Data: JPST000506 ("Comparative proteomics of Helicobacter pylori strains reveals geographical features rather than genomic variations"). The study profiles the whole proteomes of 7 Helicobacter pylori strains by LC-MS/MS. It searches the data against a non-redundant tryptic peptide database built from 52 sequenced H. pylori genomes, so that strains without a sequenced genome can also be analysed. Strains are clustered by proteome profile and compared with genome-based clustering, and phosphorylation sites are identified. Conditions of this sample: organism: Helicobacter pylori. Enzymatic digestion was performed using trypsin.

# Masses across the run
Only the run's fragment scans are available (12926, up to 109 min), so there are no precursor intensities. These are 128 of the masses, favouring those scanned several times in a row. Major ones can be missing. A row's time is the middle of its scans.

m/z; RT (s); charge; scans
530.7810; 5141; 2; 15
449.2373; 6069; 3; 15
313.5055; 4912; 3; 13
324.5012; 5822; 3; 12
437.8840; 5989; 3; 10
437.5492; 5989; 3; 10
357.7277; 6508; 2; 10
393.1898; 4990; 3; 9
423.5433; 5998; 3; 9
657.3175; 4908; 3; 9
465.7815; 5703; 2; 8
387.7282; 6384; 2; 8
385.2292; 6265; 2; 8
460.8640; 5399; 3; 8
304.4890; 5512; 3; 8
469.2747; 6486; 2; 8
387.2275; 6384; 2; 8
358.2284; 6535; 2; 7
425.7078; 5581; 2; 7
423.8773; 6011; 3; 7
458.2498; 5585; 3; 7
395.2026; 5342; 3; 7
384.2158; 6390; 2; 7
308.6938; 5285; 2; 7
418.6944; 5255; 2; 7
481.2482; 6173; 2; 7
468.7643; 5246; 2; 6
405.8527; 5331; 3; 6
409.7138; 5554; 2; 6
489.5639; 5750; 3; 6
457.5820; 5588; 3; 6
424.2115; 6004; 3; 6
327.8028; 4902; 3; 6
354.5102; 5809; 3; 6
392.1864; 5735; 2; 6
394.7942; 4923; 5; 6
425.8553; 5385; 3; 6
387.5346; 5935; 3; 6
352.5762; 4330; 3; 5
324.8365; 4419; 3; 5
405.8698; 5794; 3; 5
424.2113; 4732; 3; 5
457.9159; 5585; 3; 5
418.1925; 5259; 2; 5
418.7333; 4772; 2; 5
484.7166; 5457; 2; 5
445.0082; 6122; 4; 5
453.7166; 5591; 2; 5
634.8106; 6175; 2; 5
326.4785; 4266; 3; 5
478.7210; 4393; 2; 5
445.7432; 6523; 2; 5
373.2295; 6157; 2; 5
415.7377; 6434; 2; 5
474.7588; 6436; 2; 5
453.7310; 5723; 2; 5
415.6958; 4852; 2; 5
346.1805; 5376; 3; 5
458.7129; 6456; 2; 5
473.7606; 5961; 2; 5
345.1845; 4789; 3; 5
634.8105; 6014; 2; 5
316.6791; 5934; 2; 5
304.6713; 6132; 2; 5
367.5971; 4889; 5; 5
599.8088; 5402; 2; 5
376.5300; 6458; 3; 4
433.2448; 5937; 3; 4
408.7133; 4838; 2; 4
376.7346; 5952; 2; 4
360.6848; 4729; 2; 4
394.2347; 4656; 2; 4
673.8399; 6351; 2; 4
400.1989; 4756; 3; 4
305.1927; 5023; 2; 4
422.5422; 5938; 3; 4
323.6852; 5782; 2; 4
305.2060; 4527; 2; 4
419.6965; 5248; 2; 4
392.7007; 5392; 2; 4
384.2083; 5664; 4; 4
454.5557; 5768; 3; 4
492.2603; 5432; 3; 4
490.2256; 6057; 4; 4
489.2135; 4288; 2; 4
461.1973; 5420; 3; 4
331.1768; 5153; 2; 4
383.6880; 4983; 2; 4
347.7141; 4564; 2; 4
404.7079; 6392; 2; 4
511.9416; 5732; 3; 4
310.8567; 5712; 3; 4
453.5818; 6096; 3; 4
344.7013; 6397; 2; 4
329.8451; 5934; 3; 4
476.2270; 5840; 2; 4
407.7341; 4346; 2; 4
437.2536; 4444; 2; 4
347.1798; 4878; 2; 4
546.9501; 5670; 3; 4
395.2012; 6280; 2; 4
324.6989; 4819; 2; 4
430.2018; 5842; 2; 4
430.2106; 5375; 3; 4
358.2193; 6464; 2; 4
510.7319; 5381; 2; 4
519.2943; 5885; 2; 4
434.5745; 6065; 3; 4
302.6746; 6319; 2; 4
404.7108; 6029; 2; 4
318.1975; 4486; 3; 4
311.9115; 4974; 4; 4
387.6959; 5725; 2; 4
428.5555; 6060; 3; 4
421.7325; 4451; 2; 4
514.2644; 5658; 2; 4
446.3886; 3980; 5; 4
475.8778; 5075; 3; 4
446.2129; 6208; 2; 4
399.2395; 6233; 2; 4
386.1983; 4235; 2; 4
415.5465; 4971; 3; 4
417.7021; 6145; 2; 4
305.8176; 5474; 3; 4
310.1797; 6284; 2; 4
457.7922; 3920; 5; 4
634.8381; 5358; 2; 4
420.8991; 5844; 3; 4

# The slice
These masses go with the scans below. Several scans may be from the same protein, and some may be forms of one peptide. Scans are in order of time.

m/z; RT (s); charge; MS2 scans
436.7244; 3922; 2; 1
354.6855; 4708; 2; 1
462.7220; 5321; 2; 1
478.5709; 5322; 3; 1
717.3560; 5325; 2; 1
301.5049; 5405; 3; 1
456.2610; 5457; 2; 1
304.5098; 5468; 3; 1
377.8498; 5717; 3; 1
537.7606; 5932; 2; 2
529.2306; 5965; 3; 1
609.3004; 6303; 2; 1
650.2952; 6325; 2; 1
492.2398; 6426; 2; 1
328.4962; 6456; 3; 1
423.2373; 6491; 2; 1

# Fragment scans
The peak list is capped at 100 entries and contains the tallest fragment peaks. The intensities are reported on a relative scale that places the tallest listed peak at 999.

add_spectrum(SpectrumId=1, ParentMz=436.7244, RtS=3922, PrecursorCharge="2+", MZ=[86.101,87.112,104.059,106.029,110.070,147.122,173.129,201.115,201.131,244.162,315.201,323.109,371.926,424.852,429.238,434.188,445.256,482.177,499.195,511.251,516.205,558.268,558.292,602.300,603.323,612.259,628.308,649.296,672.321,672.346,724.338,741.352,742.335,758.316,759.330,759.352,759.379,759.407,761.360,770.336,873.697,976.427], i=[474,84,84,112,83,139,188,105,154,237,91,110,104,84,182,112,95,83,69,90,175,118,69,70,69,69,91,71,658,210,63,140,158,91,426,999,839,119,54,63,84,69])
Peak identities: 244.162: y2; 315.201: y3; 429.238: y4; 672.321: y6; 759.352: y7; 741.352: y7-H2O; 742.335: y7-NH3; 612.259: b6-NH3; 173.129: a2
Candidates:
1) ISNENAPK, probability 99%
Protein: Uncharacterized protein (BCM300_00478, A0A238GUM7)

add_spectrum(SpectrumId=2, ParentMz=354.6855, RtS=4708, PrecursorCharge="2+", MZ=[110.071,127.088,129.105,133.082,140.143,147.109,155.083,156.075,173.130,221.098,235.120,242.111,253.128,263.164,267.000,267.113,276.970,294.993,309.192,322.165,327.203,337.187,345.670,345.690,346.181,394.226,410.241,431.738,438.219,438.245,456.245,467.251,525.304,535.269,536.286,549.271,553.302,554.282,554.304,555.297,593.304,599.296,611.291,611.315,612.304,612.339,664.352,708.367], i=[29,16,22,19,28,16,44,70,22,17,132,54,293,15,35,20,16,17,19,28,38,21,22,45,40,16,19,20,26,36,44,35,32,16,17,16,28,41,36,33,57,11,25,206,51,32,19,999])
Peak identities: nothing assigned
Candidates: none found

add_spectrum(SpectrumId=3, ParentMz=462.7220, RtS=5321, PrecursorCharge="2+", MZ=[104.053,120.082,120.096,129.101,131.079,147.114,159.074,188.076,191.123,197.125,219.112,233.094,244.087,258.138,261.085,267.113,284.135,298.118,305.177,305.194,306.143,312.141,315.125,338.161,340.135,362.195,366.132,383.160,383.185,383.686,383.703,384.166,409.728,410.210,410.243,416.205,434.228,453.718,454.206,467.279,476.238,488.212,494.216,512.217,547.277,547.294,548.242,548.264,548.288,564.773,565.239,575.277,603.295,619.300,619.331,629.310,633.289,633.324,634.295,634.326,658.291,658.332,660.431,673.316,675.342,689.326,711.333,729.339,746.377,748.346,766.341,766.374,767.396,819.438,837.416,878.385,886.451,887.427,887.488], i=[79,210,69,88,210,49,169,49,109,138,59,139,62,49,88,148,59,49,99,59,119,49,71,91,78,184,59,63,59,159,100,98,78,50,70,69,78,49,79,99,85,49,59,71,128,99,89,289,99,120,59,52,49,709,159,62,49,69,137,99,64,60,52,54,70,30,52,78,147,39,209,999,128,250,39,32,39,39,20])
Peak identities: 147.114: y1; 305.177: y3; 434.228: y4; 548.264: y5; 619.300: y6; 766.374: y7; 383.686: y7++; 837.416: y8; 159.074: b2; 306.143: b3; 129.101: y1-H2O; 416.205: y4-H2O; 748.346: y7-H2O; 410.210: y8-H2O++; 131.079: a2; 453.718: precursor-H2O++; 454.206: precursor-NH3++; 120.082: imm F
Candidates:
1) SAFANEASK, probability 99%
Protein: Purine-nucleoside phosphorylase (HGK51_01895, A0ABD7CBY2)

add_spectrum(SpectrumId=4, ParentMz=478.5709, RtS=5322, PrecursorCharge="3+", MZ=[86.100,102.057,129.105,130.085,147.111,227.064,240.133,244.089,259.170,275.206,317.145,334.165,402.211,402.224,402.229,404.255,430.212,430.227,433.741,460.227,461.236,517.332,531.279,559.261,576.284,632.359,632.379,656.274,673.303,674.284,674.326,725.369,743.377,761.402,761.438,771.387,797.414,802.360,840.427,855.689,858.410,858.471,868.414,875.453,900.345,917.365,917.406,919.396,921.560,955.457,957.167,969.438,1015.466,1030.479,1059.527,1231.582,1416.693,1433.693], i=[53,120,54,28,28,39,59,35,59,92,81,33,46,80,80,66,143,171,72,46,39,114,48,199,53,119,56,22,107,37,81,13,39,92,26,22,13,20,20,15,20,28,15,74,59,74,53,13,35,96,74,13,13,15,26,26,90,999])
Peak identities: 147.111: y1; 275.206: y2; 404.255: y3; 517.332: y4; 259.170: y4++; 632.359: y5; 761.402: y6; 875.453: y7; 317.145: b2; 430.227: b3; 559.261: b4; 673.303: b5; 802.360: b6; 917.365: b7; 1030.479: b8; 130.085: y1-NH3; 858.410: y7-NH3; 656.274: b5-NH3; 900.345: b7-NH3; 402.229: a3; 1433.693: precursor
Candidates:
1) RC(cam)IENEDIEKK, probability 99%
Protein: Flagellar secretion chaperone FliS (fliS, A0AAE7DUB1)

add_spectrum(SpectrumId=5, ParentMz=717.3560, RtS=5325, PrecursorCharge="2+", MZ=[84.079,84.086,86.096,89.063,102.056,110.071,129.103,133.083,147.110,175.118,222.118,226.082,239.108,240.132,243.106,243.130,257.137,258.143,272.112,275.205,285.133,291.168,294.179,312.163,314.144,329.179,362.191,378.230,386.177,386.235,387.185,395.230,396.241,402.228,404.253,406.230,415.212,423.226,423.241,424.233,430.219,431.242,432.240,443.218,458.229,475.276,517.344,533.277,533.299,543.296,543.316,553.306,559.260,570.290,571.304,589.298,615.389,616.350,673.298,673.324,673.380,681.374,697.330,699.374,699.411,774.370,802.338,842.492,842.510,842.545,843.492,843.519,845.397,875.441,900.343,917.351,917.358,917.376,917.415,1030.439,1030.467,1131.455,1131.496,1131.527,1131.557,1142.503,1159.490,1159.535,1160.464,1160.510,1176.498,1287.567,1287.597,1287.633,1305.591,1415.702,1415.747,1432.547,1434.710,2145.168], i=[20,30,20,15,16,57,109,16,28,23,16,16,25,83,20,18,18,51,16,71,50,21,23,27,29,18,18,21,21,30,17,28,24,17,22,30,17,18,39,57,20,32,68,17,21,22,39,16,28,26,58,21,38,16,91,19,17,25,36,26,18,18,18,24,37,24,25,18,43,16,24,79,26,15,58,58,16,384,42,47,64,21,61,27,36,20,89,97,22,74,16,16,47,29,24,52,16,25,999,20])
The same neutral mass as scan 4, in a different charge state and at about the same time. The peaks in common include scan 4's b5, b7, b8, y1, y2, y3, y4 and y7.
Peak identities: 147.110: y1; 275.205: y2; 404.253: y3; 517.344: y4; 875.441: y7; 430.219: b3; 559.260: b4; 673.298: b5; 802.338: b6; 917.376: b7; 1030.467: b8; 1159.490: b9; 1287.597: b10; 129.103: y1-H2O; 386.235: y3-H2O; 900.343: b7-NH3; 402.228: a3; 1131.496: a9; 84.079: imm K-NH3; 86.096: imm L/I
Candidates:
1) RC(cam)IENEDIEKK, probability 90%
Protein: Flagellar secretion chaperone FliS (fliS, A0AAE7DUB1)

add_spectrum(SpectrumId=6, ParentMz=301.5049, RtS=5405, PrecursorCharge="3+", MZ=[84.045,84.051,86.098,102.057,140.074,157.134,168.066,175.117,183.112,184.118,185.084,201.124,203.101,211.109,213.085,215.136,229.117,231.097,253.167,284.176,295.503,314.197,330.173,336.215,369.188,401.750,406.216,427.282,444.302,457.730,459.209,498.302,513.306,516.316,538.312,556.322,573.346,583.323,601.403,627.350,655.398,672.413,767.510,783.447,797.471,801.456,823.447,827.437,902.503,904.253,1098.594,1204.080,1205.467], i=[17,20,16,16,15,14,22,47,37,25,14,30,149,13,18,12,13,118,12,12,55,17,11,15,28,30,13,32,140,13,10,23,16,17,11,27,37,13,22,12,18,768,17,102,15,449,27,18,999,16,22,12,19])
Peak identities: 175.117: y1; 444.302: y3; 573.346: y4; 672.413: y5; 801.456: y6; 231.097: b2; 459.209: b4; 314.197: y2-NH3; 556.322: y4-NH3; 783.447: y6-H2O; 213.085: b2-H2O; 203.101: a2; 295.503: precursor-H2O+++; 902.503: precursor; 201.124: internal EV-CO; 211.109: internal EV-H2O; 229.117: internal EV; 498.302: internal VEIR; 84.045: imm E-H2O
Candidates:
1) TEVEIRR, probability 99%
Protein: Protein VdlD (vdlD, P0A0Q7)

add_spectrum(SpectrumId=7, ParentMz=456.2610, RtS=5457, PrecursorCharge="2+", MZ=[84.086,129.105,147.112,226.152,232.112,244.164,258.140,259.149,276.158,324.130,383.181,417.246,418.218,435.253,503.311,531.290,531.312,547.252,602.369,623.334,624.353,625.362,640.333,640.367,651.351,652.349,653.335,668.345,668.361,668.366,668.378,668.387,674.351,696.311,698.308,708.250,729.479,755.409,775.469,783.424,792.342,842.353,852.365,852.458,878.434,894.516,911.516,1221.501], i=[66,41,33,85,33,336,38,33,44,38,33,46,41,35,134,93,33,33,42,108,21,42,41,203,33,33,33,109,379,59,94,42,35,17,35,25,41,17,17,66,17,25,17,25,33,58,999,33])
Peak identities: 147.112: y1; 244.164: y2; 755.409: y6; 418.218: b3; 668.361: b5; 226.152: y2-H2O; 640.367: a5; 911.516: precursor
Candidates:
1) RFNLHPK, probability 95%
Protein: Protein-L-isoaspartate O-methyltransferase (pcm, P56133)

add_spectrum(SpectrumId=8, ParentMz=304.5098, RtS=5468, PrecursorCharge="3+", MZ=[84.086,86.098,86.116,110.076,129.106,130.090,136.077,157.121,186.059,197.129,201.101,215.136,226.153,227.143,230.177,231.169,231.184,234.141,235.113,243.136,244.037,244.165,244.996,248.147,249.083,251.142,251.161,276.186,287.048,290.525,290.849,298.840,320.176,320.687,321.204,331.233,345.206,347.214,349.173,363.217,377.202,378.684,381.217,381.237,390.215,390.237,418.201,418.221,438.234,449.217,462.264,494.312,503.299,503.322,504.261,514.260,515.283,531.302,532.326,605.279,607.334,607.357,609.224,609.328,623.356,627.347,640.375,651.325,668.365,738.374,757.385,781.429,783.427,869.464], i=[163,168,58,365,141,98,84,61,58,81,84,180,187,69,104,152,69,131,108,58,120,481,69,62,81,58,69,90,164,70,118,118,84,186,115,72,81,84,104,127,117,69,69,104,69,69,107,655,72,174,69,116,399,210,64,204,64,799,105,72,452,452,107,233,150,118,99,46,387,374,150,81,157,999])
The same neutral mass as scan 7, in a different charge state and at about the same time. The peaks in common include that scan's b3, b5 and y2.
Peak identities: 244.165: y2; 381.217: y3; 494.312: y4; 418.221: b3; 531.302: b4; 668.365: b5; 226.153: y2-H2O; 227.143: y2-NH3; 201.101: b3-NH3++; 651.325: b5-NH3; 276.186: a2; 298.840: precursor-NH3+++; 86.098: imm L/I
Candidates:
1) RFNLHPK, probability 75%
Protein: Protein-L-isoaspartate O-methyltransferase (pcm, P56133), if the peptide is right

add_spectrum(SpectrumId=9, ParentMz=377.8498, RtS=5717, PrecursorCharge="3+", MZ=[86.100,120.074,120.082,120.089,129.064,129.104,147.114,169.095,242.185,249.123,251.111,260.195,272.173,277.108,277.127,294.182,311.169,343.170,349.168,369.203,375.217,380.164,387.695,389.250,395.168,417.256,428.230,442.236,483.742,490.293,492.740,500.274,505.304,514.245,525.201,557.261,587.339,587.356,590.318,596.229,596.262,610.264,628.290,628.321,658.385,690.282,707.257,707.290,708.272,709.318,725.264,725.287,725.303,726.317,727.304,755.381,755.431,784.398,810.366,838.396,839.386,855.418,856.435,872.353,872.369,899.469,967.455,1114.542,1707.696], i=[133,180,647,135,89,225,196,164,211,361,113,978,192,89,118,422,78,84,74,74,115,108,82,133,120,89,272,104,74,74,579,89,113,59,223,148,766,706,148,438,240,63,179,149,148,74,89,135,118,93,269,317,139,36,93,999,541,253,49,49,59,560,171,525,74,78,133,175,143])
Peak identities: 147.114: y1; 260.195: y2; 375.217: y3; 590.318: y5; 784.398: y6; 855.418: y7; 492.740: y8++; 872.353: b7; 242.185: y2-H2O; 838.396: y7-NH3; 967.455: y8-NH3; 483.742: y8-H2O++; 249.123: a2; 395.168: internal EAH(cam); 525.201: internal H(cam)NTD; 120.082: imm F
Candidates:
1) FEAH(cam)NTDLK, probability 85%
Protein: Acetone carboxylase subunit alpha (F7209_03990, A0ABD6HIV7)

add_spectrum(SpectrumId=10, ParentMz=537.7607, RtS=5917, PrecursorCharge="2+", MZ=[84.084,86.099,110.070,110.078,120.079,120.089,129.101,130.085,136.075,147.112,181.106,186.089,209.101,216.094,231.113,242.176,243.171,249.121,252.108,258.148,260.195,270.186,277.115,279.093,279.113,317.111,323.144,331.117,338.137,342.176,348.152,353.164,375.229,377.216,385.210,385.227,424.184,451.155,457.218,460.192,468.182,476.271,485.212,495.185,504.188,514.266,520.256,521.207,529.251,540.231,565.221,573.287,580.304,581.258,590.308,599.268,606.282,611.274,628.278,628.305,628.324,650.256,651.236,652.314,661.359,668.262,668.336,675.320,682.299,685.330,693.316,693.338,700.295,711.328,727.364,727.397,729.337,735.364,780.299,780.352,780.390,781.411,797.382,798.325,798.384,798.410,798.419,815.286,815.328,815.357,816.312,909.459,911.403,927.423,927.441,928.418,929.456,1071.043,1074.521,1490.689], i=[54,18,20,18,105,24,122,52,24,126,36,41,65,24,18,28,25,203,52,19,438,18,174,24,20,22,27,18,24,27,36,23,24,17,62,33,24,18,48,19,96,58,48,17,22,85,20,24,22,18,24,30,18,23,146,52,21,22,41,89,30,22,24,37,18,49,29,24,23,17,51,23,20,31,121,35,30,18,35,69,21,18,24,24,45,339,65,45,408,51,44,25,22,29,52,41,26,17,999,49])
Compared with scan 9, this peptide measures about 57.02 Da lighter. Shared peaks include scan 9's y1, y2 and y5. Shifted by that mass: that scan's b7 to 815.328, y6 to 727.364, y7 to 798.410.
Peak identities: 147.112: y1; 260.195: y2; 375.229: y3; 476.271: y4; 590.308: y5; 727.364: y6; 798.410: y7; 927.441: y8; 277.115: b2; 348.152: b3; 485.212: b4; 599.268: b5; 700.295: b6; 815.328: b7; 928.418: b8; 129.101: y1-H2O; 130.085: y1-NH3; 243.171: y2-NH3; 573.287: y5-NH3; 780.390: y7-H2O; 909.459: y8-H2O; 682.299: b6-H2O; 911.403: b8-NH3; 249.121: a2; 457.218: a4; 529.251: precursor-NH3++; 1074.521: precursor; 181.106: internal AH-CO; 209.101: internal AH; 252.108: internal HN; 323.144: internal AHN; 468.182: internal HNTD; 86.099: imm L/I; 110.070: imm H; 120.079: imm F
Candidates:
1) FEAHNTDLK, probability 99%
Protein: Acetone carboxylase subunit alpha (F7209_03990, A0ABD6HIV7)

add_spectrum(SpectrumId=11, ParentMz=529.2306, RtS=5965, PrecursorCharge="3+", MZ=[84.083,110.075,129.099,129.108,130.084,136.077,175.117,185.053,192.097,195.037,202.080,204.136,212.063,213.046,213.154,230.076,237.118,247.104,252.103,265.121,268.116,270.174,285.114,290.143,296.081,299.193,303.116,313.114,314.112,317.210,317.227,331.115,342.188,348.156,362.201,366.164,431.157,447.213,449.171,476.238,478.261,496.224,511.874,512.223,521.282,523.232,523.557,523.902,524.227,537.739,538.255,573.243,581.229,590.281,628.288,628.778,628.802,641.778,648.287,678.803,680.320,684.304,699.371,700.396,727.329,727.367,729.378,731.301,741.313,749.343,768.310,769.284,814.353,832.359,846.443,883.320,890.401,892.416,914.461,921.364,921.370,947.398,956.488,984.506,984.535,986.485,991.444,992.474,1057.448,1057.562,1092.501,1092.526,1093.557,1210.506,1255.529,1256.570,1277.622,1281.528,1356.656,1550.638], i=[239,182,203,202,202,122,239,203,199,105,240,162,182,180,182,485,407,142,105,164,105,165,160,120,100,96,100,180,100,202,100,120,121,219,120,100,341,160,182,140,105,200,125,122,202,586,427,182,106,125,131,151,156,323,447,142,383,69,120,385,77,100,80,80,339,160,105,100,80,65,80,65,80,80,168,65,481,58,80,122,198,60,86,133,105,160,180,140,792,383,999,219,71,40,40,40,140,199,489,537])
Peak identities: 362.201: y3; 476.238: y4; 590.281: y5; 890.401: y7; 991.444: y8; 496.224: y8++; 1092.501: y9; 1255.529: y10; 628.288: y10++; 678.803: y11++; 230.076: b2; 331.115: b3; 130.084: y1-NH3; 537.739: y9-H2O++; 727.329: y12-NH3++; 212.063: b2-H2O; 213.046: b2-NH3; 313.114: b3-H2O; 202.080: a2; 523.232: precursor-H2O+++; 523.557: precursor-NH3+++; 366.164: internal TYT; 136.077: imm Y
Candidates:
1) DNTYTTYHNNTNK, probability 99%
Protein: RepB family plasmid replication initiator protein (RGC63_08345, A0AAW9KB65)

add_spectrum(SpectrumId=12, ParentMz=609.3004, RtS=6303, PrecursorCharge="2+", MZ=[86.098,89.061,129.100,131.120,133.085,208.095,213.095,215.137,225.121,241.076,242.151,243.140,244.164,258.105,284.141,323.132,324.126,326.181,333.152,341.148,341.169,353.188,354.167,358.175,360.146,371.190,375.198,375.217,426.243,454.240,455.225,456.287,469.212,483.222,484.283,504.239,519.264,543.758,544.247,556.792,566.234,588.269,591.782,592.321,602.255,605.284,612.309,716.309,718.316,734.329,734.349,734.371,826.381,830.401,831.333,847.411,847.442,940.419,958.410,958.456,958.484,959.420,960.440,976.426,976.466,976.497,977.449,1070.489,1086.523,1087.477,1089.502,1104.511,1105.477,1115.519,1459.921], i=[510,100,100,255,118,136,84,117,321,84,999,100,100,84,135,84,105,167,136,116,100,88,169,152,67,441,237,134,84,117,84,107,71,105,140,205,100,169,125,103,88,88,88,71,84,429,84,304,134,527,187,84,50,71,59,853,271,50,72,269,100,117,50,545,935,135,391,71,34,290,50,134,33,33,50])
Peak identities: 375.198: y3; 504.239: y4; 605.284: y5; 734.329: y6; 847.411: y7; 976.466: y8; 1104.511: y9; 242.151: b2; 371.190: b3; 484.283: b4; 358.175: y3-NH3; 588.269: y5-NH3; 716.309: y6-H2O; 830.401: y7-NH3; 958.456: y8-H2O; 959.420: y8-NH3; 1087.477: y9-NH3; 543.758: y9-H2O++; 544.247: y9-NH3++; 225.121: b2-NH3; 353.188: b3-H2O; 354.167: b3-NH3; 826.381: b7-NH3; 940.419: b8-NH3; 258.105: internal QE; 86.098: imm L/I
Candidates:
1) IQEIETENNK, probability 99%
Protein: Cag pathogenicity island protein 17 (cag17, A0A2Z5W510)

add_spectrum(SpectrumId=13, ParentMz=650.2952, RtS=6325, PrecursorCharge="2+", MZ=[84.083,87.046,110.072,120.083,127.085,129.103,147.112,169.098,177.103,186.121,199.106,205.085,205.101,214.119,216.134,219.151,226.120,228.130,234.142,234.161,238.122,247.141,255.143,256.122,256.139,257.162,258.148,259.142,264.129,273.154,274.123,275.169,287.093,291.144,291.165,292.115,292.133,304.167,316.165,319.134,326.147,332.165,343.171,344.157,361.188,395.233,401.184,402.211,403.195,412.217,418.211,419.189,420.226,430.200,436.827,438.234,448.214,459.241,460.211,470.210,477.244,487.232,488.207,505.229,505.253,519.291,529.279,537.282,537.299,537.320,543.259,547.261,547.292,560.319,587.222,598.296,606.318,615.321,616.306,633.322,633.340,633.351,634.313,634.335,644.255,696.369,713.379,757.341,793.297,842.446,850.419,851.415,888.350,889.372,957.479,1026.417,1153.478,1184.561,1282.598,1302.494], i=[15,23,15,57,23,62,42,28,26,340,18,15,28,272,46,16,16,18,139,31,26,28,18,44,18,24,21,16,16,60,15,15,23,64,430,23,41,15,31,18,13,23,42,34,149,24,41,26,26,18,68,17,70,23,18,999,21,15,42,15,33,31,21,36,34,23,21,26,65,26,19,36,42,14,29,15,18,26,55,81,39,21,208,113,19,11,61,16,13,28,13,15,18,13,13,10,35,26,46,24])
Peak identities: 147.112: y1; 275.169: y2; 713.379: y6; 850.419: y7; 1184.561: y10; 287.093: b3; 587.222: b5; 644.255: b6; 757.341: b7; 888.350: b8; 1153.478: b10; 129.103: y1-H2O; 257.162: y2-H2O; 258.148: y2-NH3; 110.072: imm H
Candidates:
1) N(deam)GNYHGIMHQK, probability 80%
Protein: a variant or close relative of phospholipase D (AM496_02630, A0ABD4B6I4), if the peptide is right

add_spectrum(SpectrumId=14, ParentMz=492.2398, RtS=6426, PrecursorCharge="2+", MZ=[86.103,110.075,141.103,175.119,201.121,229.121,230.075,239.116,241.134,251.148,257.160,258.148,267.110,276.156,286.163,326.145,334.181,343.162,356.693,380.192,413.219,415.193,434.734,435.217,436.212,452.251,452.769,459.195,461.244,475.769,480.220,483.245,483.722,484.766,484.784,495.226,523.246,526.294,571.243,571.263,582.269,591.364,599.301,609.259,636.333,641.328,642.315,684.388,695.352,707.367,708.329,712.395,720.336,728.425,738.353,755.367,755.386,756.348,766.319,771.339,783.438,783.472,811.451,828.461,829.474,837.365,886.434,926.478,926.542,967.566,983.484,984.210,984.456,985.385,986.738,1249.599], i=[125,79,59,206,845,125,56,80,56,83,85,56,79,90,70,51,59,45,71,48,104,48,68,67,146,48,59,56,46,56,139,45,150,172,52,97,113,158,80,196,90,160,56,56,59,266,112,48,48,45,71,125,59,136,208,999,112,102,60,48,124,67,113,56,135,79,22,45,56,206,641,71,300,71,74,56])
Peak identities: 276.156: y2; 413.219: y3; 526.294: y4; 641.328: y5; 755.367: y6; 434.734: y7++; 229.121: b2; 343.162: b3; 571.263: b5; 708.329: b6; 837.365: b7; 258.148: y2-H2O; 738.353: y6-NH3; 201.121: a2; 483.245: precursor-H2O++; 483.722: precursor-NH3++; 983.484: precursor; 380.192: internal LHE; 480.220: internal NDLH
Candidates:
1) DLNDLHEK, probability 99%
Protein: Uncharacterized protein (HG562_03020, A0AAE7P7T9)

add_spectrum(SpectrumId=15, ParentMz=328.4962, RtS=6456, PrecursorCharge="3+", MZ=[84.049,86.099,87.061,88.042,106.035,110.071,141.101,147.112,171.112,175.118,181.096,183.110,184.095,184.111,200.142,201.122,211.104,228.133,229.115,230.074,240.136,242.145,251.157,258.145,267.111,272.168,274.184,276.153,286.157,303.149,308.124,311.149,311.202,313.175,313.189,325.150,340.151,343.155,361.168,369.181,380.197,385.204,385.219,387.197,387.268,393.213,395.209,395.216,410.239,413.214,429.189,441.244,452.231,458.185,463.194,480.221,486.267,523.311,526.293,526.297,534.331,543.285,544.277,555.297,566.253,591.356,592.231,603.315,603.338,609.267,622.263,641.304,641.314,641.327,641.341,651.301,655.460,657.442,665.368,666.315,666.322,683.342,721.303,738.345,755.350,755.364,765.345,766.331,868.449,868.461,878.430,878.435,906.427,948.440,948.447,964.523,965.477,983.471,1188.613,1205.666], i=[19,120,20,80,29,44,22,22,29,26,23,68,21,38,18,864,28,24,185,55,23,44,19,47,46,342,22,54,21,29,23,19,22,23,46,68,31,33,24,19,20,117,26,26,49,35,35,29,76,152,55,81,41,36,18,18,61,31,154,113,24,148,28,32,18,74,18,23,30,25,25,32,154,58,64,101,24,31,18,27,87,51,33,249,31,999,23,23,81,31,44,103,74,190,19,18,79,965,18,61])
Same neutral mass as scan 14, in a different charge state and at about the same time. Shared peaks include that scan's b2, b3, y2, y3, y4, y5 and y6.
Peak identities: 147.112: y1; 276.153: y2; 413.214: y3; 526.297: y4; 641.327: y5; 755.364: y6; 868.449: y7; 229.115: b2; 343.155: b3; 458.185: b4; 258.145: y2-H2O; 395.209: y3-H2O; 738.345: y6-NH3; 369.181: y6-H2O++; 211.104: b2-H2O; 325.150: b3-H2O; 201.122: a2; 983.471: precursor; 228.133: internal LN; 230.074: internal ND; 480.221: internal NDLH; 86.099: imm L/I; 110.071: imm H
Candidates:
1) DLNDLHEK, probability 99%
Protein: Uncharacterized protein (HG562_03020, A0AAE7P7T9)
Likely interfering peptide: RTHGFLVR (3+), giving 175.118: y1; 274.184: y2; 387.268: y3; 395.216: b3; 452.231: b4; 591.356: y5

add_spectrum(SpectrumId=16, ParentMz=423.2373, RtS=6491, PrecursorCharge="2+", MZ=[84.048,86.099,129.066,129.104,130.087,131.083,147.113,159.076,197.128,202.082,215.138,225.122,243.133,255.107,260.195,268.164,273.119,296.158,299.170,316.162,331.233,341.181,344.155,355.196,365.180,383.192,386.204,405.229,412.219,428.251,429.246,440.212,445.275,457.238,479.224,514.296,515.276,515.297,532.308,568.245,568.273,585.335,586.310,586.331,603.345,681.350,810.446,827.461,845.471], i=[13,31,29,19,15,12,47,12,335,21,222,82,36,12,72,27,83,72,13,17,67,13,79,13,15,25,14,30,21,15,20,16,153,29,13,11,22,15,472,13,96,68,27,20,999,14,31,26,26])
Peak identities: 147.113: y1; 260.195: y2; 331.233: y3; 445.275: y4; 532.308: y5; 603.345: y6; 243.133: b2; 129.104: y1-H2O; 130.087: y1-NH3; 428.251: y4-NH3; 514.296: y5-H2O; 515.276: y5-NH3; 585.335: y6-H2O; 586.310: y6-NH3; 225.122: b2-H2O; 296.158: b3-H2O; 383.192: b4-H2O; 568.273: b6-H2O; 681.350: b7-H2O; 215.138: a2; 845.471: precursor; 159.076: internal AS; 202.082: internal SN; 255.107: internal ASN-H2O; 273.119: internal ASN; 299.170: internal NAL; 344.155: internal ASNA; 386.204: internal IASN
Candidates:
1) EIASNALK, probability 99%
Protein: Signal recognition particle protein (ffh, P56005)

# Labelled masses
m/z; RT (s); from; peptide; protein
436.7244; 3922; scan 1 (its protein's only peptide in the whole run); ISNENAPK; Uncharacterized protein (A0A238GUM7) (rests on one peptide)
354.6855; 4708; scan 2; unassigned; -
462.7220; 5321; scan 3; SAFANEASK; Purine-nucleoside phosphorylase (A0ABD7CBY2)
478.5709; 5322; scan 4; RC(cam)IENEDIEKK; fliS
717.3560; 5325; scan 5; RC(cam)IENEDIEKK; fliS
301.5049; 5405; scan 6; TEVEIRR; vdlD
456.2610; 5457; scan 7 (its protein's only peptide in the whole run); RFNLHPK; pcm (rests on one peptide)
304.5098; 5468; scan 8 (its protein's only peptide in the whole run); RFNLHPK (uncertain); pcm, if the peptide is right (rests on one peptide)
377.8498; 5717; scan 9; FEAH(cam)NTDLK; Acetone carboxylase subunit alpha (A0ABD6HIV7)
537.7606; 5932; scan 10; FEAHNTDLK; Acetone carboxylase subunit alpha (A0ABD6HIV7)
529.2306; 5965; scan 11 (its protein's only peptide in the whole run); DNTYTTYHNNTNK; RepB family plasmid replication initiator protein (A0AAW9KB65) (rests on one peptide)
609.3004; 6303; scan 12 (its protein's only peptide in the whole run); IQEIETENNK; cag17 (rests on one peptide)
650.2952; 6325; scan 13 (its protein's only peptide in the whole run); N(deam)GNYHGIMHQK (uncertain); a variant or close relative of phospholipase D (A0ABD4B6I4), if the peptide is right (rests on one peptide)
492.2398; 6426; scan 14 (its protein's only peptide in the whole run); DLNDLHEK; Uncharacterized protein (A0AAE7P7T9) (rests on one peptide)
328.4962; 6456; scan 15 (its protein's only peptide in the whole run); DLNDLHEK; Uncharacterized protein (A0AAE7P7T9) (rests on one peptide)
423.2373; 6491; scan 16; EIASNALK; ffh